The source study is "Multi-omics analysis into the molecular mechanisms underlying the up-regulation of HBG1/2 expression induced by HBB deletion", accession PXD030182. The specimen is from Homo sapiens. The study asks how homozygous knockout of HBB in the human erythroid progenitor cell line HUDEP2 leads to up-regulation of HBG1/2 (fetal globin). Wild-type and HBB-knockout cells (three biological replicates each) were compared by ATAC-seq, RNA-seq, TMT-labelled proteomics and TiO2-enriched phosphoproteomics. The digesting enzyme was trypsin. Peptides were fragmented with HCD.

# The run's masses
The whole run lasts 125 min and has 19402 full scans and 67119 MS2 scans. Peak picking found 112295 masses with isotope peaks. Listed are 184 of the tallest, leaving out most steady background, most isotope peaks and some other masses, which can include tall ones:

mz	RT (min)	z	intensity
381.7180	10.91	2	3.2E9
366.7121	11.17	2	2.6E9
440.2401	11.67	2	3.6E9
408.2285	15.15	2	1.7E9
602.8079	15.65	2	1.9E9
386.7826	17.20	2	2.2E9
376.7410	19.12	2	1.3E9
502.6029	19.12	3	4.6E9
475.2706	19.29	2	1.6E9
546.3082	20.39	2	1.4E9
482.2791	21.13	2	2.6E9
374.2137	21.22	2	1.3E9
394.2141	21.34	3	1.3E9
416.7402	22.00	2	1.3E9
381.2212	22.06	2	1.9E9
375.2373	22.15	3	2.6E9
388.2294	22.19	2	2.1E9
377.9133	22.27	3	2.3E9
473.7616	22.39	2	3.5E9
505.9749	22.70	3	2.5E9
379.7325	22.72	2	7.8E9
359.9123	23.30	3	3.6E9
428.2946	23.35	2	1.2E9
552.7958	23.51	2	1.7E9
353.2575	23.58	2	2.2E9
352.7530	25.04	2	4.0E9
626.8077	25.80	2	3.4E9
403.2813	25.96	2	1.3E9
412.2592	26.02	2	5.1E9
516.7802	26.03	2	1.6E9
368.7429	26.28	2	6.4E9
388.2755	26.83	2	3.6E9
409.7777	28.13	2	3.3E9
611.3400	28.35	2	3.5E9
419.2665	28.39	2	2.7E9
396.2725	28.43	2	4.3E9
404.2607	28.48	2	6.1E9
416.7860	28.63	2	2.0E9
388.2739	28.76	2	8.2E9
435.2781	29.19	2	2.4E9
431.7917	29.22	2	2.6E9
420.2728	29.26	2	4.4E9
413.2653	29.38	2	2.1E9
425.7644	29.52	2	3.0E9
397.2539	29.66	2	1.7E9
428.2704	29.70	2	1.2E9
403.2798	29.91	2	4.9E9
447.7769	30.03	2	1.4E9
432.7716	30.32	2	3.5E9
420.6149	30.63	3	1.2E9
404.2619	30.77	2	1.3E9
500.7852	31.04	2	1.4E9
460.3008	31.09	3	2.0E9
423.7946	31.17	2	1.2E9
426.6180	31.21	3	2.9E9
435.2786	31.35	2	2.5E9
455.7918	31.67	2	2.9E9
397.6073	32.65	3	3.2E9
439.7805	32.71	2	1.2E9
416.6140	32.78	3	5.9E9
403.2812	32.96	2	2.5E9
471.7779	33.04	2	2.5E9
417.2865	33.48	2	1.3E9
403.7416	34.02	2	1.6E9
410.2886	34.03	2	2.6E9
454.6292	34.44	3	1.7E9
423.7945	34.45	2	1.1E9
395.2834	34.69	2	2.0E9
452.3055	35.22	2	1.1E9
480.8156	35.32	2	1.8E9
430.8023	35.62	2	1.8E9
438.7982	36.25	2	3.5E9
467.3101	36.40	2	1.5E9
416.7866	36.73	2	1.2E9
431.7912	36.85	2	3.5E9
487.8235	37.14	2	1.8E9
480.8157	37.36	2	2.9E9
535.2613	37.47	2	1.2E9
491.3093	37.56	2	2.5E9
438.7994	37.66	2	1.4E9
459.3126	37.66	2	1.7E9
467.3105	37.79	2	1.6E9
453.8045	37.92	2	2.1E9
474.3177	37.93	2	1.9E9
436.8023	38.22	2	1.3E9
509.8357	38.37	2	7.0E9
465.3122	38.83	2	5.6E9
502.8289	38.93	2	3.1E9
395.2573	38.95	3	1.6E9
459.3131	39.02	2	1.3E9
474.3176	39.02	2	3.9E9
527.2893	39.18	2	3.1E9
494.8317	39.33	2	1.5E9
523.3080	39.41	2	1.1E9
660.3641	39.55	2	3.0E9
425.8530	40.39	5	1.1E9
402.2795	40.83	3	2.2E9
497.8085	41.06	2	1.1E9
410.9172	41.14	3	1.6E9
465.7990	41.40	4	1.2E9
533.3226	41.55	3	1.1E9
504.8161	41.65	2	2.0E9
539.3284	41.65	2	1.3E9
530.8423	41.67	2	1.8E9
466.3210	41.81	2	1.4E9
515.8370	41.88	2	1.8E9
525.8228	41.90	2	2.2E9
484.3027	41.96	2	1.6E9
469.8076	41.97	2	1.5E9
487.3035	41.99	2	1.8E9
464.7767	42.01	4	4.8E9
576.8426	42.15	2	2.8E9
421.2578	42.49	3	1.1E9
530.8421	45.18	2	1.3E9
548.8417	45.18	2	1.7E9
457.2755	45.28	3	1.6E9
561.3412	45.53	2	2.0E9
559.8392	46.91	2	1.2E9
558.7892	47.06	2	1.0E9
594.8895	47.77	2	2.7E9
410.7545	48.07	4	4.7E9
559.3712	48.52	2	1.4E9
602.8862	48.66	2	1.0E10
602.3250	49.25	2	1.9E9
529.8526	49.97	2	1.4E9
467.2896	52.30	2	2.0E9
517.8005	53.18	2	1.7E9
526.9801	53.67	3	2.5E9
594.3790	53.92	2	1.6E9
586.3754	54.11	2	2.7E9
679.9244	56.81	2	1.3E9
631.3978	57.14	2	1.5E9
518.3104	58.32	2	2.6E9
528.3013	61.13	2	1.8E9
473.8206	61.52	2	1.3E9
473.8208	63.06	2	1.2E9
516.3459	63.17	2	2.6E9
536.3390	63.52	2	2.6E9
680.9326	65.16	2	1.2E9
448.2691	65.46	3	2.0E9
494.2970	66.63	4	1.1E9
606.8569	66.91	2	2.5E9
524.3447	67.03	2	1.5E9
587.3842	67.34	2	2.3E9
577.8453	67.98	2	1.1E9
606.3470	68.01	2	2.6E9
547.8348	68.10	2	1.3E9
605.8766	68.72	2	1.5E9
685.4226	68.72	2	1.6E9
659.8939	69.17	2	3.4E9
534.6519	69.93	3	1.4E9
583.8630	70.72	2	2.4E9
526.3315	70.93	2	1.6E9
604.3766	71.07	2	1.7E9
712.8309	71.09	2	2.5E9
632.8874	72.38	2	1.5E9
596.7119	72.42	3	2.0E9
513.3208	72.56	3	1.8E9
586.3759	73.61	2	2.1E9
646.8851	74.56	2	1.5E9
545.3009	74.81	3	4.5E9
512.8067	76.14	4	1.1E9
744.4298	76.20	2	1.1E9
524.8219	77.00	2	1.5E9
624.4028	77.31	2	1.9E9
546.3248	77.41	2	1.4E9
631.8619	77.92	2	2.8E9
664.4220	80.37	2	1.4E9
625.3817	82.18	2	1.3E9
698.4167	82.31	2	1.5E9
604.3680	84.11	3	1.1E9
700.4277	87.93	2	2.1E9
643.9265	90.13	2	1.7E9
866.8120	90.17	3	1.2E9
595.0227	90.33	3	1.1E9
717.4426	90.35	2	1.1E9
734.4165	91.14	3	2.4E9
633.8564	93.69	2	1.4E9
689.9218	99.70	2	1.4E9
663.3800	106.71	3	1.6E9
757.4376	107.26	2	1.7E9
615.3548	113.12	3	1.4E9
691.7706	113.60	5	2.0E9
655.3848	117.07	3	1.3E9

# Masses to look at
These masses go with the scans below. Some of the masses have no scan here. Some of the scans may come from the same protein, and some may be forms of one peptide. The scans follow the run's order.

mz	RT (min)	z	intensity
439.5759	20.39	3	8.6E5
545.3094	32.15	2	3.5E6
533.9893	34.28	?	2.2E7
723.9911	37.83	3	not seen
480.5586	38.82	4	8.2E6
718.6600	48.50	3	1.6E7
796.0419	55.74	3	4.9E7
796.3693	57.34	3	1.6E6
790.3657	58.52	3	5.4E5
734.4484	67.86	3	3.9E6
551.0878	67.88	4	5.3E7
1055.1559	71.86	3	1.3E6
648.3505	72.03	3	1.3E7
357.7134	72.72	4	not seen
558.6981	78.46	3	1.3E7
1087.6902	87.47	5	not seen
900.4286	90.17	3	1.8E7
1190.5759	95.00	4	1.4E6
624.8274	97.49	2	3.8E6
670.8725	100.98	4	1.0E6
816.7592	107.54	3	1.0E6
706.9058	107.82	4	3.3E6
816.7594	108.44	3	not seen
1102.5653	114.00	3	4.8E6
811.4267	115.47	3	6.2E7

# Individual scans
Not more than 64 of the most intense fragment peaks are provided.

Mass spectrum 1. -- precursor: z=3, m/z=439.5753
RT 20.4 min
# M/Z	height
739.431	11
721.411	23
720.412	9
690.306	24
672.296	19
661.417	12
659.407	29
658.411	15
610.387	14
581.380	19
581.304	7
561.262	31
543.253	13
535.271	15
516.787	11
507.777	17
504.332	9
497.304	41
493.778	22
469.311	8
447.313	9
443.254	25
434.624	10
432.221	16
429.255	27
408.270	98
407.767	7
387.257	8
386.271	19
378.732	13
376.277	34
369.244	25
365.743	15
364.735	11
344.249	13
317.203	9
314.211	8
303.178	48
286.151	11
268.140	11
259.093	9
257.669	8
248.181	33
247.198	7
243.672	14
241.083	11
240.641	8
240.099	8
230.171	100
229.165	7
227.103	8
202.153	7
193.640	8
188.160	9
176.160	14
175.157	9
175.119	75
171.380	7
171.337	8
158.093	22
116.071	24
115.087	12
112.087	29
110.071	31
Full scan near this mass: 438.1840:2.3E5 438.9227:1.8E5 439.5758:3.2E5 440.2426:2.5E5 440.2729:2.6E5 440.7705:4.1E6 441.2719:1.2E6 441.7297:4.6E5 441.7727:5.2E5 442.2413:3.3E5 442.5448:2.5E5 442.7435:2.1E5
Ion assignments:
  175.119 y1 +R
  303.178 y2 +Q
  432.221 y3 +E
  561.262 y4 +E
  690.306 y5 +E
  386.271 b1 +(+229.16)-R
  193.640 b1 2+
  257.669 b2 2+ +Q
  314.211 b3 2+ +L
  378.732 b4 2+ +E
  443.254 b5 2+ +E
  507.777 b6 2+ +E
  158.093 y1-NH3
  286.151 y2-NH3
  543.253 y4-H2O
  672.296 y5-H2O
  497.304 b2-NH3
  610.387 b3-NH3
  739.431 b4-NH3
  112.087 Imm-R-NH3
  230.171 whole tag
First choice: (+229.16)-RQLEEEQR
Posterior probability: 99%
Source protein: Mitogen-activated protein kinase kinase kinase kinase 4 (MAP4K4, O95819) (or a close relative)

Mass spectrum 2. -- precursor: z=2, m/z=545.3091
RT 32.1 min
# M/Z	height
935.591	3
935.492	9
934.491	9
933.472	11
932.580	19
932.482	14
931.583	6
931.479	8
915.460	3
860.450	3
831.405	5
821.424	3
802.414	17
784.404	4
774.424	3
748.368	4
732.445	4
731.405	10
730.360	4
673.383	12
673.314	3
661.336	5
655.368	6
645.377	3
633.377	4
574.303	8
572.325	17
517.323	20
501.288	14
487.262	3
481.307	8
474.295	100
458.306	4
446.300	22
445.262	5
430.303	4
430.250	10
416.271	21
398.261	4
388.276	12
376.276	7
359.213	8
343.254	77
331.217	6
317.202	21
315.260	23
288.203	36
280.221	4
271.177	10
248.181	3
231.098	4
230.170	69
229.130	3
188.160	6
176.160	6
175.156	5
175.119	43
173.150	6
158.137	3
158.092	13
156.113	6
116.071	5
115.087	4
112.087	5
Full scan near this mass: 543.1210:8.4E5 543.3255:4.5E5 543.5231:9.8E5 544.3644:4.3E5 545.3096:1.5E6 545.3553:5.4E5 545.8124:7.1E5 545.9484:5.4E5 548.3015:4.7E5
Ion assignments:
  175.119 y1 +R
  288.203 y2 +I
  731.405 y7
  359.213 b1 +(+229.16)-E
  430.250 b2 +A
  501.288 b3 +A
  572.325 b4 +A
  802.414 b6 +TE
  158.092 y1-NH3
  271.177 y2-NH3
  655.368 b5-H2O
  784.404 b6-H2O
  331.217 a1
  774.424 a6
  112.087 Imm-R-NH3
  230.170 whole tag
First choice: (+229.16)-EAAATEIR
Posterior probability: 99%
Source protein: C-terminal-binding protein 2 (CTBP2, P56545)

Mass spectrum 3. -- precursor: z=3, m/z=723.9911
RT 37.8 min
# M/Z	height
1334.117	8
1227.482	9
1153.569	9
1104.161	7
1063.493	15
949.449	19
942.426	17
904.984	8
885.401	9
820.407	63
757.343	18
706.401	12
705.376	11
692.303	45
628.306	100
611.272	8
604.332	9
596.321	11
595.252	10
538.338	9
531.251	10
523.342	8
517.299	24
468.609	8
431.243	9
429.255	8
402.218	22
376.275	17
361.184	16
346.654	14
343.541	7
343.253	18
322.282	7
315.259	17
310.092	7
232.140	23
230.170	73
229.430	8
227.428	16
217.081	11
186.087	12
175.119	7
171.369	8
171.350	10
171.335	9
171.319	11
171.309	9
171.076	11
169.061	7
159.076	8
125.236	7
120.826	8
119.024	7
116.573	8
Ion assignments:
  175.119 y1 +R
  232.140 y2 +G
  116.573 y2 2+
  361.184 y3 +E
  595.252 y5 +SM[+15.9949]
  692.303 y6 +P
  346.654 y6 2+
  343.253 b1 +[+229.1629]-I
  517.299 b2 +C[+71.0371]
  604.332 b3 +S
  705.376 b4 +T
  820.407 b5 +D
  949.449 b6 +E
  1063.493 b7 +N
  531.251 y5-CH4SO
  628.306 y6-CH4SO
  757.343 y7-CH4SO
  885.401 y8-CH4SO
  942.426 y9-CH4SO
  315.259 a1
  230.170 whole tag
First choice: [+229.1629]-IC[+71.0371]STDENTGQEPSM[+15.9949]EGR
Posterior probability: 90%
Source protein: Signal-transducing adaptor protein 1 (STAP1, Q9ULZ2)

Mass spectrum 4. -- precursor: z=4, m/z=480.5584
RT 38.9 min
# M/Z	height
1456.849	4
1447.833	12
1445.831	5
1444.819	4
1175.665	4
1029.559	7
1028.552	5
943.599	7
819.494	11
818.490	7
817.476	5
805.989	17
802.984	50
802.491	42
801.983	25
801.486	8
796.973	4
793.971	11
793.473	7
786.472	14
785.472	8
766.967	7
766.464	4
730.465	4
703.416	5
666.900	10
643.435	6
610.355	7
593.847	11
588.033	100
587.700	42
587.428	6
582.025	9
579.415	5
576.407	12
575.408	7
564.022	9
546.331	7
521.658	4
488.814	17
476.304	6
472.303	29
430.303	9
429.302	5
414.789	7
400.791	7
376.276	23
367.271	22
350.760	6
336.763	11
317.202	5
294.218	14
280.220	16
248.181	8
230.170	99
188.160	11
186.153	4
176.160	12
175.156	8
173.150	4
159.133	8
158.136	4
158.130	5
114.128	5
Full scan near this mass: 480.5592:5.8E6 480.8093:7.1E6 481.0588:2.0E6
Ion assignments:
  376.276 y1 +K(+229.16)
  367.271 y2 2+ +K(+229.16)
  488.814 y4 2+ +QD
  546.331 y5 2+ +D
  610.355 y6 2+ +Q
  666.900 y7 2+ +L
  587.428 b1 +(+229.16)-K(+229.16)
  294.218 b1 2+
  350.760 b2 2+ +L
  414.789 b3 2+ +Q
  943.599 b4 +D
  472.303 b4 2+
  593.847 b6 2+ +QD
  476.304 precursor-NH3 4+
  230.170 whole tag
First choice: (+229.16)-K(+229.16)LQDQDK(+229.16)K(+229.16)
Posterior probability: 99%
Source protein: Germinal center-associated signaling and motility-like protein (GCSAML, Q5JQS6)

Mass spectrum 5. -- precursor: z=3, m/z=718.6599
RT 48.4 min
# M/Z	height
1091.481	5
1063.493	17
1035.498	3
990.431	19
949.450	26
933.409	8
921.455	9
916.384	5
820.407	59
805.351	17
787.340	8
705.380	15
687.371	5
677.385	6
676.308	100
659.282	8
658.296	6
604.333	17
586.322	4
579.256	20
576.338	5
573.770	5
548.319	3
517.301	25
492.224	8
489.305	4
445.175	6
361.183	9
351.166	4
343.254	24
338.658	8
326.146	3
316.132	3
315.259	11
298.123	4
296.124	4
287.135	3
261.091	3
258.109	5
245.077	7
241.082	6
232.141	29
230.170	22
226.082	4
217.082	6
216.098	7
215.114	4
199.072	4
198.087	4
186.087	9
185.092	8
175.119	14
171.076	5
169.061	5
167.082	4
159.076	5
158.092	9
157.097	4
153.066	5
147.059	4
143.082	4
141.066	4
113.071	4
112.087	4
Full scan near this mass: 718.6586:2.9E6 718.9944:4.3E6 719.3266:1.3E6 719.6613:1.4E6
Relative to scan 3, the neutral mass is about 15.99 Da lighter. Shared peaks include scan 3's b3, b4, b5, b6, b7, y1, y2 and y3. Shifted by that mass, divided by the ion's charge: that scan's y5 to 579.256, y6 to 676.308, y6 2+ to 338.658.
Ion assignments:
  175.119 y1 +R
  232.141 y2 +G
  361.183 y3 +E
  492.224 y4 +M
  579.256 y5 +S
  676.308 y6 +P
  338.658 y6 2+
  805.351 y7 +E
  933.409 y8 +Q
  990.431 y9 +G
  1091.481 y10 +T
  343.254 b1 +[+229.1629]-I
  517.301 b2 +C[+71.0371]
  604.333 b3 +S
  705.380 b4 +T
  820.407 b5 +D
  949.450 b6 +E
  1063.493 b7 +N
  158.092 y1-NH3
  215.114 y2-NH3
  658.296 y6-H2O
  659.282 y6-NH3
  787.340 y7-H2O
  916.384 y8-NH3
  586.322 b3-H2O
  687.371 b4-H2O
  315.259 a1
  489.305 a2
  576.338 a3
  677.385 a4
  921.455 a6
  1035.498 a7
  141.066 int. TG-H2O
  157.097 int. PS-CO
  159.076 int. TG
  167.082 int. PS-H2O
  185.092 int. PS
  186.087 int. GQ
  198.087 int. NT-H2O
  199.072 int. TD-H2O
  216.098 int. NT
  217.082 int. TD
  245.077 int. DE
  258.109 int. QE
  261.091 int. ME
  287.135 int. TGQ
  298.123 int. PSM-H2O
  316.132 int. PSM
  445.175 int. EPSM
  112.087 Imm-R-NH3
  230.170 whole tag
First choice: [+229.1629]-IC[+71.0371]STDENTGQEPSMEGR
Posterior probability: 90%
Source protein: Signal-transducing adaptor protein 1 (STAP1, Q9ULZ2)

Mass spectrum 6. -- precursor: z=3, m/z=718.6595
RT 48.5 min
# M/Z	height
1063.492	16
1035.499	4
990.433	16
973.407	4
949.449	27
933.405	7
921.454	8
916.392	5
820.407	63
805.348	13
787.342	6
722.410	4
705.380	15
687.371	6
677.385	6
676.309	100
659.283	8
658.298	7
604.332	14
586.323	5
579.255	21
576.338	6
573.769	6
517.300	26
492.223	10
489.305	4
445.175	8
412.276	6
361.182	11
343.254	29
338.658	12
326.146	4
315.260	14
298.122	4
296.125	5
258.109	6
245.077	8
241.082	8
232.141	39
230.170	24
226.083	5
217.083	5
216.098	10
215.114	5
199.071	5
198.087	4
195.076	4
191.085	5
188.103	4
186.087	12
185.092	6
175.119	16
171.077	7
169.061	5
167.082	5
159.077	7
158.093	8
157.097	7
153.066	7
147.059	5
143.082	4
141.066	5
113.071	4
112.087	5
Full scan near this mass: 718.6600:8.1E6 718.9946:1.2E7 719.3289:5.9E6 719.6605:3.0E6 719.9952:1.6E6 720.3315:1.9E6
Same precursor as scan 5 and at about the same time. Recurring here: scan 5's y3, y4, y5, y6, y6 2+, y7, y8 and y9.
Ion assignments:
  175.119 y1 +R
  232.141 y2 +G
  361.182 y3 +E
  492.223 y4 +M
  579.255 y5 +S
  676.309 y6 +P
  338.658 y6 2+
  805.348 y7 +E
  933.405 y8 +Q
  990.433 y9 +G
  343.254 b1 +[+229.1629]-I
  517.300 b2 +C[+71.0371]
  604.332 b3 +S
  705.380 b4 +T
  820.407 b5 +D
  949.449 b6 +E
  1063.492 b7 +N
  158.093 y1-NH3
  215.114 y2-NH3
  658.298 y6-H2O
  659.283 y6-NH3
  787.342 y7-H2O
  973.407 y9-NH3
  586.323 b3-H2O
  687.371 b4-H2O
  315.260 a1
  489.305 a2
  576.338 a3
  677.385 a4
  921.454 a6
  1035.499 a7
  141.066 int. TG-H2O
  157.097 int. PS-CO
  159.077 int. TG
  167.082 int. PS-H2O
  185.092 int. PS
  186.087 int. GQ
  188.103 int. NT-CO
  198.087 int. NT-H2O
  199.071 int. TD-H2O
  216.098 int. NT
  217.083 int. TD
  245.077 int. DE
  258.109 int. QE
  445.175 int. EPSM
  112.087 Imm-R-NH3
  230.170 whole tag
First choice: [+229.1629]-IC[+71.0371]STDENTGQEPSMEGR
Posterior probability: 90%
Source protein: Signal-transducing adaptor protein 1 (STAP1, Q9ULZ2)

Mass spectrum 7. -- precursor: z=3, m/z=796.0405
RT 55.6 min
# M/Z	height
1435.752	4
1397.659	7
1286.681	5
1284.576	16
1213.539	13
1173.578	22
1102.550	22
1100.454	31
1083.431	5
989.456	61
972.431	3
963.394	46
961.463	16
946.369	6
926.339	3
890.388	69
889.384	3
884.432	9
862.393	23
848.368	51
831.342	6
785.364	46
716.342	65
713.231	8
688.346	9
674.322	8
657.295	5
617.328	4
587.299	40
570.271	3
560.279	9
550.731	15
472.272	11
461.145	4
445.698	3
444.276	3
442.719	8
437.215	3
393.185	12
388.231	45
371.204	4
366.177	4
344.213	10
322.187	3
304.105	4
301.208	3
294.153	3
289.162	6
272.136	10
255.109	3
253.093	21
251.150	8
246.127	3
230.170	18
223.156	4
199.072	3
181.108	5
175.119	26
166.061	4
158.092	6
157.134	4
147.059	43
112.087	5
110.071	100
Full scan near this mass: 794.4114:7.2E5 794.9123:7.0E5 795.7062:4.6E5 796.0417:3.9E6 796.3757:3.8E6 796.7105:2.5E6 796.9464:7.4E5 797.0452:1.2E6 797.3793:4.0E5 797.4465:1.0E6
Ion assignments:
  175.119 y1 +R
  289.162 y2 +N
  388.231 y3 +V
  560.279 y5 +GD
  674.322 y6 +N
  848.368 y7 +C[+71.0371]
  963.394 y8 +D
  1100.454 y9 +H
  550.731 y9 2+
  1213.539 y10 +L
  1284.576 y11 +A
  1397.659 y12 +I
  344.213 b1 +[+229.1629]-N
  472.272 b2 +Q
  587.299 b3 +D
  716.342 b4 +E
  890.388 b5 +C[+71.0371]
  989.456 b6 +V
  1102.550 b7 +I
  1173.578 b8 +A
  158.092 y1-NH3
  272.136 y2-NH3
  371.204 y3-NH3
  657.295 y6-NH3
  831.342 y7-NH3
  946.369 y8-NH3
  1083.431 y9-NH3
  570.271 b3-NH3
  972.431 b6-NH3
  444.276 a2
  688.346 a4
  862.393 a5
  961.463 a6
  223.156 int. LH-CO
  251.150 int. LH
  253.093 int. HD
  322.187 int. ALH
  366.177 int. LHD
  437.215 int. ALHD
  461.145 int. DC[+71.0371]NG
  110.071 Imm-H
  112.087 Imm-R-NH3
  230.170 whole tag
First choice: [+229.1629]-NQDEC[+71.0371]VIALHDC[+71.0371]NGDVNR
Posterior probability: 90%
Source protein: Ubiquitin-associated protein 2-like (UBAP2L, Q14157)

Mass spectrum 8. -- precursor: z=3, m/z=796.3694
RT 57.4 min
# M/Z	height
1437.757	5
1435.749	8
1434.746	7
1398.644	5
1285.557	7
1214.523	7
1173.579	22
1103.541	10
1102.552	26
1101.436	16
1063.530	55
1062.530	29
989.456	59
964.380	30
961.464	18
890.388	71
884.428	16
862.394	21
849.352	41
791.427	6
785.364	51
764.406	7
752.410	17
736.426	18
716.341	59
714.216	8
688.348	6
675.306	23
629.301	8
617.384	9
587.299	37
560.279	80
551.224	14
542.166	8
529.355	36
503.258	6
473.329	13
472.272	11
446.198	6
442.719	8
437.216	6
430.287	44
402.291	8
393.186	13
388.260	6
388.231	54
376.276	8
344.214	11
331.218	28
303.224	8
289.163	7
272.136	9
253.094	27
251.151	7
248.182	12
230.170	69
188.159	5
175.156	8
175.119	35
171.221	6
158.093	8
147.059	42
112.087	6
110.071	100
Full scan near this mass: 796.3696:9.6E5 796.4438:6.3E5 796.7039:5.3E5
Relative to scan 7, this peptide measures about 0.99 Da heavier. Shared peaks include scan 7's b4, b5, b6, b8, y1, y2, y3 and y5. Moved by the same mass, divided by the ion's charge: that scan's y6 to 675.306, y7 to 849.352, y8 to 964.380, y9 to 1101.436, y9 2+ to 551.224.
Ion assignments:
  175.119 y1 +R
  289.163 y2 +N
  388.231 y3 +V
  503.258 y4 +D
  560.279 y5 +G
  675.306 y6 +N[+0.9840]
  849.352 y7 +C[+71.0371]
  964.380 y8 +D
  1101.436 y9 +H
  551.224 y9 2+
  1214.523 y10 +L
  1285.557 y11 +A
  1398.644 y12 +I
  344.214 b1 +[+229.1629]-N
  472.272 b2 +Q
  587.299 b3 +D
  716.341 b4 +E
  890.388 b5 +C[+71.0371]
  989.456 b6 +V
  1173.579 b8 +IA
  158.093 y1-NH3
  272.136 y2-NH3
  688.348 a4
  862.394 a5
  961.464 a6
  251.151 int. LH
  253.094 int. HD
  437.216 int. ALHD
  542.166 int. HDC[+71.0371]N[+0.9840]
  110.071 Imm-H
  112.087 Imm-R-NH3
  230.170 whole tag
First choice: [+229.1629]-NQDEC[+71.0371]VIALHDC[+71.0371]N[+0.9840]GDVNR
Posterior probability: 90%
Source protein: Ubiquitin-associated protein 2-like (UBAP2L, Q14157)

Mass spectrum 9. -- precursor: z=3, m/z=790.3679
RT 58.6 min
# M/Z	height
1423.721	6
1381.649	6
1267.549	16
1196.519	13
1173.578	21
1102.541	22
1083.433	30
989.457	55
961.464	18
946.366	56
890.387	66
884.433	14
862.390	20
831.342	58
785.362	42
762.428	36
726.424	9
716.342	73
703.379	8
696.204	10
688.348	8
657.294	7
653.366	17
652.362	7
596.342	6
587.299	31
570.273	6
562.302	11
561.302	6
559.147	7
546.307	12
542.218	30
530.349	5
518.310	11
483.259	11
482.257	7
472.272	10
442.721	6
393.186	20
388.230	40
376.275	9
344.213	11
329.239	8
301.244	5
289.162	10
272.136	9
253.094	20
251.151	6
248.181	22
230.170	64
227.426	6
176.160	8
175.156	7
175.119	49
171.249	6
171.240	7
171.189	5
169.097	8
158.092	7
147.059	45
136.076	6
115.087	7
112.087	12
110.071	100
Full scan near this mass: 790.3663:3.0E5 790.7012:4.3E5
Ion assignments:
  175.119 y1 +R
  289.162 y2 +N
  388.230 y3 +V
  657.294 y6 +N[-17.0265]GD
  831.342 y7 +C[+71.0371]
  946.366 y8 +D
  1083.433 y9 +H
  542.218 y9 2+
  1196.519 y10 +L
  1267.549 y11 +A
  344.213 b1 +[+229.1629]-N
  472.272 b2 +Q
  587.299 b3 +D
  716.342 b4 +E
  890.387 b5 +C[+71.0371]
  989.457 b6 +V
  1102.541 b7 +I
  1173.578 b8 +A
  1423.721 b10 +LH
  158.092 y1-NH3
  272.136 y2-NH3
  570.273 b3-NH3
  688.348 a4
  862.390 a5
  961.464 a6
  251.151 int. LH
  253.094 int. HD
  110.071 Imm-H
  112.087 Imm-R-NH3
  230.170 whole tag
First choice: [+229.1629]-NQDEC[+71.0371]VIALHDC[+71.0371]N[-17.0265]GDVNR
Posterior probability: 40%
Source protein: Ubiquitin-associated protein 2-like (UBAP2L, Q14157), if the peptide is right

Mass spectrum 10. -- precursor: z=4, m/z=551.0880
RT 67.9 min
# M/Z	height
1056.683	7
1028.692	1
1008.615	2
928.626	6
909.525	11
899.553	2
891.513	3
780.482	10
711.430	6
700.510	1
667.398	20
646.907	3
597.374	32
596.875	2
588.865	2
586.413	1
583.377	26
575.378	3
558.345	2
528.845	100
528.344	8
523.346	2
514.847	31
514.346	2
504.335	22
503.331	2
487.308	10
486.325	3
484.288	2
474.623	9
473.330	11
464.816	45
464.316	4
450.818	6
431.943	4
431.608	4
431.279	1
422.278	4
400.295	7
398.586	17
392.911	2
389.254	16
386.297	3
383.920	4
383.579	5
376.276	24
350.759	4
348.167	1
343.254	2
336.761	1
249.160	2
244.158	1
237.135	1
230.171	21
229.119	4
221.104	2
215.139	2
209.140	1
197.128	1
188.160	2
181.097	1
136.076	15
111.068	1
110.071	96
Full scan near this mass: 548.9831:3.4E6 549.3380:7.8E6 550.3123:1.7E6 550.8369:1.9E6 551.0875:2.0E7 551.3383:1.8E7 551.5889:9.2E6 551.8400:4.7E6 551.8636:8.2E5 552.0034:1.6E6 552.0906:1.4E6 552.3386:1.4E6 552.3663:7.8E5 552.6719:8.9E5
Ion assignments:
  376.276 y1 +K(+229.16)
  504.335 y2 +Q
  667.398 y3 +Y
  780.482 y4 +L
  909.525 y5 +E
  343.254 b1 +(+229.16)-L
  700.510 b2 +K(+229.16)
  350.759 b2 2+
  400.295 b3 2+ +V
  928.626 b4 +E
  464.816 b4 2+
  1056.683 b5 +Q
  528.845 b5 2+
  597.374 b6 2+ +H
  398.586 b6 3+
  646.907 b7 2+ +V
  431.608 b7 3+
  711.430 b8 2+ +E
  474.623 b8 3+
  486.325 y2-H2O
  487.308 y2-NH3
  244.158 y2-NH3 2+
  891.513 y5-H2O
  588.865 b6-NH3 2+
  1028.692 a5
  209.140 int. HV-CO
  229.119 int. VE
  237.135 int. HV
  110.071 Imm-H
  136.076 Imm-Y
  230.171 whole tag
  431.943 b7 3+ isotope
First choice: (+229.16)-LK(+229.16)VEQHVELYQK(+229.16)
Posterior probability: 99%
Source protein: Transforming growth factor beta-1 proprotein (TGFB1, P01137)

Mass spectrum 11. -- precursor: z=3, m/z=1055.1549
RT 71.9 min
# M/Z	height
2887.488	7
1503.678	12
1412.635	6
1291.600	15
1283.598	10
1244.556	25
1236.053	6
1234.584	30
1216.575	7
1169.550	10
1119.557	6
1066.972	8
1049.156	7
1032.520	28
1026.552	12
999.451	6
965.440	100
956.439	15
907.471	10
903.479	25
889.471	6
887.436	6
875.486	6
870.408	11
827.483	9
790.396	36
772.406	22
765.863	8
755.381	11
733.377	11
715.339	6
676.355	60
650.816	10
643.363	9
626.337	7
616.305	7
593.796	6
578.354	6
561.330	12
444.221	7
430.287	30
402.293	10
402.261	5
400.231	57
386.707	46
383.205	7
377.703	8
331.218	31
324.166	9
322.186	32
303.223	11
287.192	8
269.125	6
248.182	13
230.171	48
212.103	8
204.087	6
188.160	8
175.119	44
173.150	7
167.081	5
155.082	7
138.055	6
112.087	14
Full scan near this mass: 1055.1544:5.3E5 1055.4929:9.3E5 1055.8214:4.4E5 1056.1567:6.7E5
Ion assignments:
  175.119 y1 +R
  400.231 y3 +PQ
  643.363 y5 +SR
  322.186 y5 2+
  772.406 y6 +E
  386.707 y6 2+
  887.436 y7 +D
  444.221 y7 2+
  593.796 y10 2+ +GLE
  650.816 y11 2+ +N
  715.339 y12 2+ +E
  765.863 y13 2+ +T
  965.440 y17 2+
  1244.556 y23 2+
  331.218 b1 +(+229.16)-T
  430.287 b2 +V
  561.330 b3 +M
  676.355 b4 +D
  733.377 b5 +G
  790.396 b6 +G
  903.479 b7 +L
  1032.520 b8 +E
  1119.557 b9 +S
  1234.584 b10 +D
  1291.600 b11 +G
  383.205 y3-NH3
  626.337 y5-NH3
  755.381 y6-NH3
  377.703 y6-H2O 2+
  870.408 y7-NH3
  999.451 y8-NH3
  1169.550 y10-NH3
  1283.598 y11-NH3
  1412.635 y12-NH3
  956.439 y17-H2O 2+
  1236.053 y23-NH3 2+
  1216.575 b10-H2O
  303.223 a1
  402.293 a2
  875.486 a7
  1049.156 precursor-H2O 3+
  155.082 int. GP
  212.103 int. PN
  269.125 int. GPN
  112.087 Imm-R-NH3
  230.171 whole tag
First choice: (+229.16)-TVMDGGLESDGPNMTENGLEDESRPQR
Posterior probability: 99%
Source protein: RNA-binding protein FXR2 (FXR2, P51116)

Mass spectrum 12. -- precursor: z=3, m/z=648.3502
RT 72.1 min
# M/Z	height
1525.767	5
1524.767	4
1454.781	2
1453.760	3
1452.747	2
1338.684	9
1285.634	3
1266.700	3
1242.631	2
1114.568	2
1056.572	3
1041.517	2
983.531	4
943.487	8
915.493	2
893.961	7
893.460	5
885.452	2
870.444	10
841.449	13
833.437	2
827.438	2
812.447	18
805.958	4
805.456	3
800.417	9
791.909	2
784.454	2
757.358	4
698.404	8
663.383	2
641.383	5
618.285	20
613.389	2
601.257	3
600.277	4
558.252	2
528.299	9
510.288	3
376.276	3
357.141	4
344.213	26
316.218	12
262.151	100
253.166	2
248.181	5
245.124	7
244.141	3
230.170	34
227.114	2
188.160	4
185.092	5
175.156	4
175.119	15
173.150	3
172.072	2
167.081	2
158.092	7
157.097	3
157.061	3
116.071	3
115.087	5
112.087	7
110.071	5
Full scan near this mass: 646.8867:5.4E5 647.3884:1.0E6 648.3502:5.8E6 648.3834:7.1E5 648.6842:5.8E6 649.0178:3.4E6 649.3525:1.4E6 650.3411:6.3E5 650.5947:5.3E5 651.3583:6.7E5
Ion assignments:
  175.119 y1 +R
  262.151 y2 +S
  618.285 y6
  800.417 y15 2+
  344.213 b1 +(+229.16)-N
  528.299 b3 +PS
  641.383 b4 +L
  698.404 b5 +G
  812.447 b6 +N
  943.487 b7 +M
  1056.572 b8 +I
  663.383 b10 2+ +LR
  841.449 b14 2+
  158.092 y1-NH3
  244.141 y2-H2O
  245.124 y2-NH3
  600.277 y6-H2O
  601.257 y6-NH3
  757.358 y7-NH3
  870.444 y8-NH3
  983.531 y9-NH3
  1114.568 y10-NH3
  1285.634 y12-NH3
  791.909 y15-NH3 2+
  510.288 b3-H2O
  316.218 a1
  613.389 a4
  784.454 a6
  915.493 a7
  157.097 int. PS-CO
  167.081 int. PS-H2O
  172.072 int. GN
  185.092 int. PS
  357.141 int. PGSD
  112.087 Imm-R-NH3
  230.170 whole tag
First choice: (+229.16)-NPSLGNMILRPGSDSR
Posterior probability: 99%
Source protein: Signal-transducing adaptor protein 1 (STAP1, Q9ULZ2)

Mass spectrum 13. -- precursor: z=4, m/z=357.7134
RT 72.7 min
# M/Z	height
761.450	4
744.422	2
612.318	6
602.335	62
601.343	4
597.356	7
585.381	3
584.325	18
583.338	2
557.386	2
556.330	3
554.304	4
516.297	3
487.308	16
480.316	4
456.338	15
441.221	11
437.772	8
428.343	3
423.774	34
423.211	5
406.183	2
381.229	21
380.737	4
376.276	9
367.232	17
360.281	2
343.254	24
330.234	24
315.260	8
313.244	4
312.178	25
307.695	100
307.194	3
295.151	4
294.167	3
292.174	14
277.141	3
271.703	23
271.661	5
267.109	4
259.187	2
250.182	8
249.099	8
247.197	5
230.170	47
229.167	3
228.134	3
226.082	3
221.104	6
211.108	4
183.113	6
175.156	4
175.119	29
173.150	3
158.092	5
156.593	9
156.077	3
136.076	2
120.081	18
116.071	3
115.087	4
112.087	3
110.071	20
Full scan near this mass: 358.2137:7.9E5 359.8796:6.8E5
Ion assignments:
  175.119 y1 +R
  312.178 y2 +H
  156.593 y2 2+
  441.221 y3 +E
  554.304 y4 +L
  343.254 b1 +(+229.16)-L
  250.182 b2 2+ +R
  307.695 b3 2+ +D
  761.450 b4 +F
  381.229 b4 2+
  437.772 b5 2+ +L
  158.092 y1-NH3
  294.167 y2-H2O
  295.151 y2-NH3
  423.211 y3-H2O
  597.356 b3-NH3
  744.422 b4-NH3
  315.260 a1
  249.099 int. EH-H2O
  267.109 int. EH
  110.071 Imm-H
  112.087 Imm-R-NH3
  120.081 Imm-F
  230.170 whole tag
First choice: (+229.16)-LRDFLLEHR
Posterior probability: 99%
Source protein: Syntaxin-18 (STX18, Q9P2W9)

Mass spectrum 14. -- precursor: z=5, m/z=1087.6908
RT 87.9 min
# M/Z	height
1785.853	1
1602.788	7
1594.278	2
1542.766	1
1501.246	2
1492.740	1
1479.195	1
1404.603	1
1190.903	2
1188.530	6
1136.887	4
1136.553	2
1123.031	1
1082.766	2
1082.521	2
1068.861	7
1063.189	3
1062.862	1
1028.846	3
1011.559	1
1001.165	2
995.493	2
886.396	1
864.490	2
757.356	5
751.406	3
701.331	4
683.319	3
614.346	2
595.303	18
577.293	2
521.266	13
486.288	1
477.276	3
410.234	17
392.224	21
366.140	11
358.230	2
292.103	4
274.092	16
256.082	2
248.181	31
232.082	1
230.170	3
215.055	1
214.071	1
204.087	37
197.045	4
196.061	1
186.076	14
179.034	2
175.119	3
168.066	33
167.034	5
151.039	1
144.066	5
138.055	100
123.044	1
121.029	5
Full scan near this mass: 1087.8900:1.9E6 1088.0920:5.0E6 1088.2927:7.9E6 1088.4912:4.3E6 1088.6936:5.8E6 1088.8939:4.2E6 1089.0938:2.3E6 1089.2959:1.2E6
Ion assignments: no assignments
First choice: no confident match

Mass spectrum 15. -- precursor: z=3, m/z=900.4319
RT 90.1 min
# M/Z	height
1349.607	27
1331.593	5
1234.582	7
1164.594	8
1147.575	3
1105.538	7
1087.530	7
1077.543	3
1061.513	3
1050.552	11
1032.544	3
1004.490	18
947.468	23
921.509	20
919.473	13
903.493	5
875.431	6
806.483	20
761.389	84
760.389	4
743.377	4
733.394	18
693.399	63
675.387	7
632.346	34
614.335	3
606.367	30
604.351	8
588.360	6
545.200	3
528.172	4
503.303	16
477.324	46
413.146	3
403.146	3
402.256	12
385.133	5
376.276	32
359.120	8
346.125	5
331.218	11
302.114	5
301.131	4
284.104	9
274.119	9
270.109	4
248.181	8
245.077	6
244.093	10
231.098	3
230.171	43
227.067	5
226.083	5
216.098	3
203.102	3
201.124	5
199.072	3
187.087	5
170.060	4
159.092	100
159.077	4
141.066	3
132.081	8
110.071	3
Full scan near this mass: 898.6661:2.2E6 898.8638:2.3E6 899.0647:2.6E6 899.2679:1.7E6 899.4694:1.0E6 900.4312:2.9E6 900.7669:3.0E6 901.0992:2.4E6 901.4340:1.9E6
Ion assignments:
  376.276 y1 +K(+229.16)
  477.324 y2 +T
  606.367 y3 +E
  693.399 y4 +S
  806.483 y5 +L
  921.509 y6 +D
  1050.552 y7 +E
  1164.594 y8 +N
  331.218 b1 +(+229.16)-T
  402.256 b2 +A
  503.303 b3 +T
  632.346 b4 +E
  761.389 b5 +E
  947.468 b6 +W
  1004.490 b7 +G
  1105.538 b8 +T
  1234.582 b9 +E
  1349.607 b10 +D
  588.360 y3-H2O
  675.387 y4-H2O
  903.493 y6-H2O
  1032.544 y7-H2O
  1147.575 y8-NH3
  614.335 b4-H2O
  743.377 b5-H2O
  1087.530 b8-H2O
  1331.593 b10-H2O
  604.351 a4
  733.394 a5
  919.473 a6
  1077.543 a8
  141.066 int. GT-H2O
  159.077 int. GT
  201.124 int. LS
  203.102 int. TE-CO
  216.098 int. NE-CO
  226.083 int. NE-H2O
  227.067 int. ED-H2O
  231.098 int. TE
  244.093 int. NE
  245.077 int. ED
  274.119 int. DW-CO
  301.131 int. WN
  302.114 int. DW
  346.125 int. TED
  359.120 int. NED
  403.146 int. GTED
  545.200 int. EDWN
  159.092 Imm-W
  230.171 whole tag
First choice: (+229.16)-TATEEWGTEDWNEDLSETK(+229.16)
Posterior probability: 99%
Source protein: Ubiquitin-associated protein 2-like (UBAP2L, Q14157)

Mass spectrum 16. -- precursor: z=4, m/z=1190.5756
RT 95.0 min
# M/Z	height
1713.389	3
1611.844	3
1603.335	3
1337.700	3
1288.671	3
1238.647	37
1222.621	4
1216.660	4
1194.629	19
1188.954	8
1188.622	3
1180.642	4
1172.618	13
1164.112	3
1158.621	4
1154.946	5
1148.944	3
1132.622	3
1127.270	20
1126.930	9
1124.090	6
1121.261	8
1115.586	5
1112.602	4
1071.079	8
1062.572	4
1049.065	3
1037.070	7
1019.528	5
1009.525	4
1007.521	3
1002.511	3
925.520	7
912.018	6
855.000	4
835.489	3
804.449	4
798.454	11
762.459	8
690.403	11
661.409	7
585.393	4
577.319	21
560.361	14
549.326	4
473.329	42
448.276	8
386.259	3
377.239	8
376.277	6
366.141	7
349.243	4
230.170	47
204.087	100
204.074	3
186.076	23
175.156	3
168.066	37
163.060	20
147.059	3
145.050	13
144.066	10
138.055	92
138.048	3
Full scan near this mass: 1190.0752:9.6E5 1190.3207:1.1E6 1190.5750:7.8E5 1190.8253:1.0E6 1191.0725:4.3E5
Ion assignments:
  376.277 y1 +K[+229.1629]
  473.329 y2 +P
  560.361 y3 +S
  661.409 y4 +T
  762.459 y5 +T
  925.520 y6 +Y
  1238.647 y9 +PSE
  798.454 y10 2+ +K[+229.1629]
  855.000 y11 2+ +L
  912.018 y12 2+ +N
  1037.070 y14 2+ +SY
  1124.090 y15 2+ +C[+71.0371]
  1180.642 y16 2+ +L
  377.239 b1 +[+229.1629]-F
  448.276 b2 +A
  577.319 b3 +E
  690.403 b4 +I
  804.449 b5 +N
  1019.528 b8 +GSA
  1132.622 b9 +L
  1071.079 b15 2+
  1002.511 b8-NH3
  1115.586 b9-NH3
  1062.572 b15-NH3 2+
  349.243 a1
  549.326 a3
  138.055 ox HexNAc fragment
  144.066 ox HexNAc fragment
  168.066 ox HexNAc-2H2O
  186.076 ox HexNAc-H2O
  204.087 ox HexNAc
  366.141 ox HexHexNAc
  1126.930 Y0 3+
  1194.629 Y1 3+
  585.393 int. NLK[+229.1629]
  230.170 whole tag
  1127.270 Y0 3+ isotope
First choice: [+229.1629]-FAEIN[+1378.4757]GSALC[+71.0371]SYNLK[+229.1629]PSEYTTSPK[+229.1629] selected as M+2
Posterior probability: 90%
Source protein: Choline transporter-like protein 1 (SLC44A1, Q8WWI5)

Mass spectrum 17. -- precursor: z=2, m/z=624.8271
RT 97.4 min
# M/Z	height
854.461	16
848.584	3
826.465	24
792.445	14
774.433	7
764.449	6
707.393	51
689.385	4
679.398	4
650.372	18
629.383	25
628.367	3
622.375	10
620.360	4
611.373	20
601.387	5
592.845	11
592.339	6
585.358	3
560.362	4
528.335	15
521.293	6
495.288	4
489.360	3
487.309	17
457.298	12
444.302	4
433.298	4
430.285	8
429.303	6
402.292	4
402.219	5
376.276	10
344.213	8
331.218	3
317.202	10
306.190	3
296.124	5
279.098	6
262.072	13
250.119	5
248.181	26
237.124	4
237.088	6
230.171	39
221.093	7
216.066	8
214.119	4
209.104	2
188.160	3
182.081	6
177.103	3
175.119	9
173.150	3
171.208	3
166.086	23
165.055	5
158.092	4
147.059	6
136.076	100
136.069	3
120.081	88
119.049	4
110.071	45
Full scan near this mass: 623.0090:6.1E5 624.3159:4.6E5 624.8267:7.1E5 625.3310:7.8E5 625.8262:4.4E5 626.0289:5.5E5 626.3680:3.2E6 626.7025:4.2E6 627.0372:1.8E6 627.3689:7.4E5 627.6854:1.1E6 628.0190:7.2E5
Ion assignments:
  166.086 y1 +F
  237.124 y2 +A
  344.213 b1 +(+229.16)-N
  457.298 b2 +I
  528.335 b3 +A
  629.383 b4 +T
  792.445 b5 +Y
  611.373 b4-H2O
  774.433 b5-H2O
  429.303 a2
  601.387 a4
  764.449 a5
  221.093 int. YG
  120.081 Imm-F
  136.076 Imm-Y
  230.171 whole tag
First choice: (+229.16)-NIATYYGAF
Posterior probability: 99%
Source protein: Mitogen-activated protein kinase kinase kinase kinase 4 (MAP4K4, O95819) (or a close relative)

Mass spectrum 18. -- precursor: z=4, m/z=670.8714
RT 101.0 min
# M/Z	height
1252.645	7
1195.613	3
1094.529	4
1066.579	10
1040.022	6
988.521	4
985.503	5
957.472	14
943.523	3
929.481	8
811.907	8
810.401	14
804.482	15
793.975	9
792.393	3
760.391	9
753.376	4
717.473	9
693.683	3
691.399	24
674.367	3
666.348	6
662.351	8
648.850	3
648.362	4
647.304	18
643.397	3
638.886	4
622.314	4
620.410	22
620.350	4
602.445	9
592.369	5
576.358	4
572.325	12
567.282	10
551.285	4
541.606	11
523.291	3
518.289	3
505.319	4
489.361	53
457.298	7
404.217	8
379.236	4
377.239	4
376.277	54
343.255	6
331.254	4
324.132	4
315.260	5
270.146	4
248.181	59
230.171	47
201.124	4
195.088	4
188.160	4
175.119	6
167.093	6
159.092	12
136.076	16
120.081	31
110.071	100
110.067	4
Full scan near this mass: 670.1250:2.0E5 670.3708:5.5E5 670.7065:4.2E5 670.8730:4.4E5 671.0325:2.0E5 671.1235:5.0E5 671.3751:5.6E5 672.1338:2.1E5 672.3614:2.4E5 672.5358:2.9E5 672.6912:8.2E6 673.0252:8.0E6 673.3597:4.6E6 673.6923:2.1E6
Ion assignments: no assignments
First choice: none found
Part of the spectrum fits: (+229.16)-LNYAIFDEGHMLK(+229.16) (3+, m/z 670.37): y1 376.277, b2 457.298, y2 489.361, b4 691.399, b5 804.482, y6 943.523, b7 1066.579, b8 1195.613, b9 1252.645

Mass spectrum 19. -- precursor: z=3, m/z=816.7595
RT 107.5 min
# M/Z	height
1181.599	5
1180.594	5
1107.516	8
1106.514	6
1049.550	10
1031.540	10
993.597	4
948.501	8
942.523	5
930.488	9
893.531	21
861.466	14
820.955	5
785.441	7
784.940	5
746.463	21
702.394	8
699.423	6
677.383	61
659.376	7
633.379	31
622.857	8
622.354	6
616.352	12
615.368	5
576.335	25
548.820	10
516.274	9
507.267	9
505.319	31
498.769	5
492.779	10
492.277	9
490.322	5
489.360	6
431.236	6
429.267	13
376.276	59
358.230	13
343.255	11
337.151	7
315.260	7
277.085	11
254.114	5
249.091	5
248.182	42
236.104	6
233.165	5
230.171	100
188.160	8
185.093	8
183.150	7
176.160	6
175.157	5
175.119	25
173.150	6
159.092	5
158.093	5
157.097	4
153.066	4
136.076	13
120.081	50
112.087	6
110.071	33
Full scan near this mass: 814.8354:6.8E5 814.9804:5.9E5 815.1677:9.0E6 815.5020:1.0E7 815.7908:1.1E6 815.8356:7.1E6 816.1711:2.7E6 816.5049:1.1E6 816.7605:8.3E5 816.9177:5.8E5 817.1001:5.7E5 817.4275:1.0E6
Ion assignments:
  376.276 y1 +K(+229.16)
  505.319 y2 +E
  633.379 y3 +Q
  746.463 y4 +L
  893.531 y5 +F
  358.230 b1 +(+229.16)-Q
  429.267 b2 +A
  576.335 b3 +F
  677.383 b4 +T
  861.466 b6 +PS
  948.501 b7 +S
  1049.550 b8 +T
  1180.594 b9 +M
  615.368 y3-H2O
  616.352 y3-NH3
  659.376 b4-H2O
  930.488 b7-H2O
  1031.540 b8-H2O
  157.097 int. PS-CO
  185.093 int. PS
  249.091 int. M(+15.99)E-CO
  277.085 int. M(+15.99)E
  120.081 Imm-F
  230.171 whole tag
  1181.599 b9 isotope
First choice: (+229.16)-QAFTPSSTMM(+15.99)EVFLQEK(+229.16)
Posterior probability: 85%
Other candidates: (+229.16)-QAFTPSSTM(+15.99)MEVFLQEK(+229.16) (confidence 15%)
Source protein: Ubiquitin-associated protein 2-like (UBAP2L, Q14157)

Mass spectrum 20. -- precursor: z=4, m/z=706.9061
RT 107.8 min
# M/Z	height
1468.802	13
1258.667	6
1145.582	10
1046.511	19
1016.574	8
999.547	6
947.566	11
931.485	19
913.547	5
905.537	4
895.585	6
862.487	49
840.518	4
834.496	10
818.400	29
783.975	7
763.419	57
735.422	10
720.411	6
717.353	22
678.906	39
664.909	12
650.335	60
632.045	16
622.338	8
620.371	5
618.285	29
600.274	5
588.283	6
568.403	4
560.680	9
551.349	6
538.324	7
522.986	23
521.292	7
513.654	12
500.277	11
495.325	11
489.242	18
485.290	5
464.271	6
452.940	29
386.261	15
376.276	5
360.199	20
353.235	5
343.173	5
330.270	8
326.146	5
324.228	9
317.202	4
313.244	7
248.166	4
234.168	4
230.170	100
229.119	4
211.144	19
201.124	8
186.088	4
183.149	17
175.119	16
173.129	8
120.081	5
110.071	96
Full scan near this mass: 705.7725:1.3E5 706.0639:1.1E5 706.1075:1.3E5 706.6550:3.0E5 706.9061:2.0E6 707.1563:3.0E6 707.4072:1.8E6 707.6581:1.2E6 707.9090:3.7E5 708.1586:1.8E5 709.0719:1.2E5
Ion assignments:
  175.119 y1 +R
  360.199 y3 +GQ
  489.242 y4 +E
  618.285 y5 +E
  717.353 y6 +V
  818.400 y7 +T
  931.485 y8 +L
  1046.511 y9 +D
  1145.582 y10 +V
  1258.667 y11 +L
  1468.802 y13 +PL
  317.202 b1 +(+229.16)-S
  464.271 b2 +F
  521.292 b3 +G
  650.335 b4 +E
  763.419 b5 +L
  862.487 b6 +V
  999.547 b7 +H
  500.277 b7 2+
  678.906 b8 2+ +K(+229.16)
  452.940 b8 3+
  485.290 b9 3+ +P
  783.975 b10 2+ +L
  522.986 b10 3+
  840.518 b11 2+ +L
  560.680 b11 3+
  947.566 b13 2+ +VD
  632.045 b13 3+
  343.173 y3-NH3
  600.274 y5-H2O
  622.338 a4
  735.422 a5
  834.496 a6
  173.129 int. TV-CO
  183.149 int. PL-CO
  186.088 int. GQ
  201.124 int. TV
  211.144 int. PL
  229.119 int. DL
  324.228 int. PLL
  495.325 int. HK(+229.16)
  538.324 int. PLLVD
  568.403 int. K(+229.16)PL
  110.071 Imm-H
  120.081 Imm-F
  230.170 whole tag
First choice: (+229.16)-SFGELVHK(+229.16)PLLVDLTVEEGQR
Posterior probability: 99%
Source protein: Mitogen-activated protein kinase kinase kinase kinase 4 (MAP4K4, O95819)

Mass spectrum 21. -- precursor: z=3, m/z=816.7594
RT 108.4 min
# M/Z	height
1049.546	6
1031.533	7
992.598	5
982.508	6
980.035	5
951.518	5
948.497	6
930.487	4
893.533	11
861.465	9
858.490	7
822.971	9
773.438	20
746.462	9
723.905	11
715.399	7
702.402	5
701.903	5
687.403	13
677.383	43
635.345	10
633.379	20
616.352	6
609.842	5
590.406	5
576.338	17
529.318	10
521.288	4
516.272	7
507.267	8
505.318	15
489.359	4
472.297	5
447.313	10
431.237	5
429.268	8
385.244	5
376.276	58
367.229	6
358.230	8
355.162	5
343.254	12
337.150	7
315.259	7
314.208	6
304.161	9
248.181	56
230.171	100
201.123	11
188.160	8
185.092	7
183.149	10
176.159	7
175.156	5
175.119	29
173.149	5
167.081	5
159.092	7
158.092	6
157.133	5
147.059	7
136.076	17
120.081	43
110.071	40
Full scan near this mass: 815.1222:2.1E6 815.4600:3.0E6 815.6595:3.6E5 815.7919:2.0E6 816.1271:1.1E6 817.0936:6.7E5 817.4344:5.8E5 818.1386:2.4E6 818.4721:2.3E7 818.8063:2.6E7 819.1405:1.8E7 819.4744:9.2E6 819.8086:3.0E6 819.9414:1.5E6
The same precursor as scan 19. A modification may sit on another residue here, which would move the fragments between the two sites. The peaks in common include scan 19's b6, b7, b8, y1, y2, y3, y4 and y5.
Ion assignments:
  376.276 y1 +K(+229.16)
  505.318 y2 +E
  633.379 y3 +Q
  746.462 y4 +L
  893.533 y5 +F
  992.598 y6 +V
  358.230 b1 +(+229.16)-Q
  429.268 b2 +A
  576.338 b3 +F
  677.383 b4 +T
  861.465 b6 +PS
  948.497 b7 +S
  1049.546 b8 +T
  616.352 y3-NH3
  930.487 b7-H2O
  1031.533 b8-H2O
  120.081 Imm-F
  230.171 whole tag
First choice: (+229.16)-QAFTPSSTM(+15.99)MEVFLQEK(+229.16)
Posterior probability: 55%
Other candidates: (+229.16)-QAFTPSSTMM(+15.99)EVFLQEK(+229.16) (confidence 45%)
Source protein: Ubiquitin-associated protein 2-like (UBAP2L, Q14157)

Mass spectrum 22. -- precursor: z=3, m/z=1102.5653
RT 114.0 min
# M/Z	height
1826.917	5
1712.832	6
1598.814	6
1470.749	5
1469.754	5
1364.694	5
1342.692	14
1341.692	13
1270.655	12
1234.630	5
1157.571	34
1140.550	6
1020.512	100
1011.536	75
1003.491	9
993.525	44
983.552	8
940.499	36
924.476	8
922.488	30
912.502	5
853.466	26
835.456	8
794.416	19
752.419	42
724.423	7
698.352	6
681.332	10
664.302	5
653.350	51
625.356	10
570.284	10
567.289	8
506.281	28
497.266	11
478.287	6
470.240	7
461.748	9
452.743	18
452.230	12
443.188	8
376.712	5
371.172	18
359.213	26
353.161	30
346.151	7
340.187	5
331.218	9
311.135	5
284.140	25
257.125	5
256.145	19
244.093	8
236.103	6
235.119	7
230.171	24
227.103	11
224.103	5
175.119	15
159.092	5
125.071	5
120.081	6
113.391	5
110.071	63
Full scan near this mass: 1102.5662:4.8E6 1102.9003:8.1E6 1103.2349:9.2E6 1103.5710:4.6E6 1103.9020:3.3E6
Ion assignments:
  175.119 y1 +R
  567.289 y5
  681.332 y6 +N
  794.416 y7 +L
  1020.512 y9 +PE
  1157.571 y10 +H
  1270.655 y11 +I
  1341.692 y12 +A
  1469.754 y13 +Q
  1712.832 y15 +DQ
  359.213 b1 +(+229.16)-E
  506.281 b2 +F
  653.350 b3 +F
  752.419 b4 +V
  853.466 b5 +T
  940.499 b6 +S
  1011.536 b7 +A
  664.302 y6-NH3
  1003.491 y9-NH3
  1140.550 y10-NH3
  570.284 y10-H2O 2+
  835.456 b5-H2O
  922.488 b6-H2O
  993.525 b7-H2O
  331.218 a1
  478.287 a2
  625.356 a3
  724.423 a4
  912.502 a6
  227.103 int. PE
  235.119 int. HP
  244.093 int. DQ
  256.145 int. PW-CO
  257.125 int. QQ
  284.140 int. PW
  340.187 int. PEL
  353.161 int. PWS-H2O
  371.172 int. PWS
  443.188 int. DQQA
  470.240 int. PWSV
  698.352 int. PWSVID
  110.071 Imm-H
  120.081 Imm-F
  159.092 Imm-W
  230.171 whole tag
  1342.692 y12 isotope
  1470.749 y13 isotope
First choice: (+229.16)-EFFVTSAPWSVIDQQAIHPELNGATYR
Posterior probability: 99%
Source protein: C-terminal-binding protein 2 (CTBP2, P56545)

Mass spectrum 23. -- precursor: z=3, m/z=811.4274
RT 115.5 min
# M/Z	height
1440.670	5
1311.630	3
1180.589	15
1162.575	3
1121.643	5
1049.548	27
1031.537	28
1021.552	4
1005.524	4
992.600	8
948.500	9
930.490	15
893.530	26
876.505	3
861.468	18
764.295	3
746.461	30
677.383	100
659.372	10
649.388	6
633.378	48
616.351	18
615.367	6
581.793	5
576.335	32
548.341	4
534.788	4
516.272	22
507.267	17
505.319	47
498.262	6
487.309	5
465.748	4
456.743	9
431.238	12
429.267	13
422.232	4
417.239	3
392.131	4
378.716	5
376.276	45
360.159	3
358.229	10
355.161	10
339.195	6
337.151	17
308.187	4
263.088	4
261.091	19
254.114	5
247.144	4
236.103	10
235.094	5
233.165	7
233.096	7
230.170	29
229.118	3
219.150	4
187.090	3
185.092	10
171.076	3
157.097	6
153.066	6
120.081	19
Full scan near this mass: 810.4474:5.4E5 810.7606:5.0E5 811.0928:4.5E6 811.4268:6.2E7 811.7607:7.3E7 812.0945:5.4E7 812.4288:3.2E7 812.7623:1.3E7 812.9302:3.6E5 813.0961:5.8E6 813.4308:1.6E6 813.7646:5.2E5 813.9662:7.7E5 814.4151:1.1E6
Relative to scan 19, this peptide measures about 16.00 Da lighter. Shared peaks include scan 19's b7, b8, b9, y1, y2, y3, y4 and y5.
Ion assignments:
  376.276 y1 +K(+229.16)
  505.319 y2 +E
  633.378 y3 +Q
  746.461 y4 +L
  893.530 y5 +F
  992.600 y6 +V
  1121.643 y7 +E
  358.229 b1 +(+229.16)-Q
  429.267 b2 +A
  576.335 b3 +F
  677.383 b4 +T
  861.468 b6 +PS
  948.500 b7 +S
  1049.548 b8 +T
  1180.589 b9 +M
  1311.630 b10 +M
  1440.670 b11 +E
  487.309 y2-H2O
  615.367 y3-H2O
  616.351 y3-NH3
  308.187 y3-H2O 2+
  876.505 y5-NH3
  659.372 b4-H2O
  930.490 b7-H2O
  1031.537 b8-H2O
  1162.575 b9-H2O
  548.341 a3
  649.388 a4
  1021.552 a8
  157.097 int. PS-CO
  185.092 int. PS
  219.150 int. VF-CO
  229.118 int. EV
  233.096 int. TM
  235.094 int. MM-CO
  247.144 int. VF
  261.091 int. ME
  263.088 int. MM
  360.159 int. MEV
  392.131 int. MME
  120.081 Imm-F
  230.170 whole tag
First choice: (+229.16)-QAFTPSSTMMEVFLQEK(+229.16)
Posterior probability: 99%
Source protein: Ubiquitin-associated protein 2-like (UBAP2L, Q14157)

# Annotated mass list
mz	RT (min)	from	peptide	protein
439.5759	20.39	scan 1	(+229.16)-RQLEEEQR	MAP4K4 (or a close relative)
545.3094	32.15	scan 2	(+229.16)-EAAATEIR	CTBP2
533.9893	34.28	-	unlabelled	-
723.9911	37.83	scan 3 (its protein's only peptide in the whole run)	[+229.1629]-IC[+71.0371]STDENTGQEPSM[+15.9949]EGR	STAP1 (rests on one peptide)
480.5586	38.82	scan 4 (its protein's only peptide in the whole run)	(+229.16)-K(+229.16)LQDQDK(+229.16)K(+229.16)	GCSAML (rests on one peptide)
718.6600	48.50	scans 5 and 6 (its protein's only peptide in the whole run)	[+229.1629]-IC[+71.0371]STDENTGQEPSMEGR	STAP1 (rests on one peptide)
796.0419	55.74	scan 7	[+229.1629]-NQDEC[+71.0371]VIALHDC[+71.0371]NGDVNR	UBAP2L
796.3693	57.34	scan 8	[+229.1629]-NQDEC[+71.0371]VIALHDC[+71.0371]N[+0.9840]GDVNR	UBAP2L
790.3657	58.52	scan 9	[+229.1629]-NQDEC[+71.0371]VIALHDC[+71.0371]N[-17.0265]GDVNR (only a guess)	UBAP2L, if the peptide is right
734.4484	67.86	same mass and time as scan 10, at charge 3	(+229.16)-LK(+229.16)VEQHVELYQK(+229.16)	TGFB1
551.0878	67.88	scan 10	(+229.16)-LK(+229.16)VEQHVELYQK(+229.16)	TGFB1
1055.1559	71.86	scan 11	(+229.16)-TVMDGGLESDGPNMTENGLEDESRPQR	FXR2
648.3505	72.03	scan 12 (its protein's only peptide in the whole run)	(+229.16)-NPSLGNMILRPGSDSR	STAP1 (rests on one peptide)
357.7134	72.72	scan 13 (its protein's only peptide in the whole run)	(+229.16)-LRDFLLEHR	STX18 (rests on one peptide)
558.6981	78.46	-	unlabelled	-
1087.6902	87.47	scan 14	unlabelled	-
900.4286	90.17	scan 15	(+229.16)-TATEEWGTEDWNEDLSETK(+229.16)	UBAP2L
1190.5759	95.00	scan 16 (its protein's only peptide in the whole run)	[+229.1629]-FAEIN[+1378.4757]GSALC[+71.0371]SYNLK[+229.1629]PSEYTTSPK[+229.1629] selected as M+2	SLC44A1 (rests on one peptide)
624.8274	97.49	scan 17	(+229.16)-NIATYYGAF	MAP4K4 (or a close relative)
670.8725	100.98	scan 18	unlabelled	-
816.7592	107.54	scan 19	(+229.16)-QAFTPSSTMM(+15.99)EVFLQEK(+229.16) (site uncertain)	UBAP2L
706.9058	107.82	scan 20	(+229.16)-SFGELVHK(+229.16)PLLVDLTVEEGQR	MAP4K4
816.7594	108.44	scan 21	(+229.16)-QAFTPSSTM(+15.99)MEVFLQEK(+229.16) (site uncertain)	UBAP2L
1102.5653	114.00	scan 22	(+229.16)-EFFVTSAPWSVIDQQAIHPELNGATYR	CTBP2
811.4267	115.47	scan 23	(+229.16)-QAFTPSSTMMEVFLQEK(+229.16)	UBAP2L

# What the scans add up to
- Scans 1, 17 and 20: 3 peptides of Mitogen-activated protein kinase kinase kinase kinase 4 (MAP4K4, O95819). These scans cover residues 81-89, 470-477 and 1063-1083 of its 1239 residues. 2 of the peptides could also come from a close relative.
- Scans 2 and 22: 2 peptides of C-terminal-binding protein 2 (CTBP2, P56545). These scans cover residues 335-342 and 360-386 of its 445 residues.
- Scans 3, 5, 6 and 12: 2 peptides of Signal-transducing adaptor protein 1 (STAP1, Q9ULZ2). These scans cover residues 194-209 and 268-284 of its 295 residues.
- Scans 7, 8, 15, 19, 21 and 23: 3 peptides of Ubiquitin-associated protein 2-like (UBAP2L, Q14157). These scans cover residues 64-81, 239-257 and 422-438 of its 1087 residues. Scan 9 may belong here too.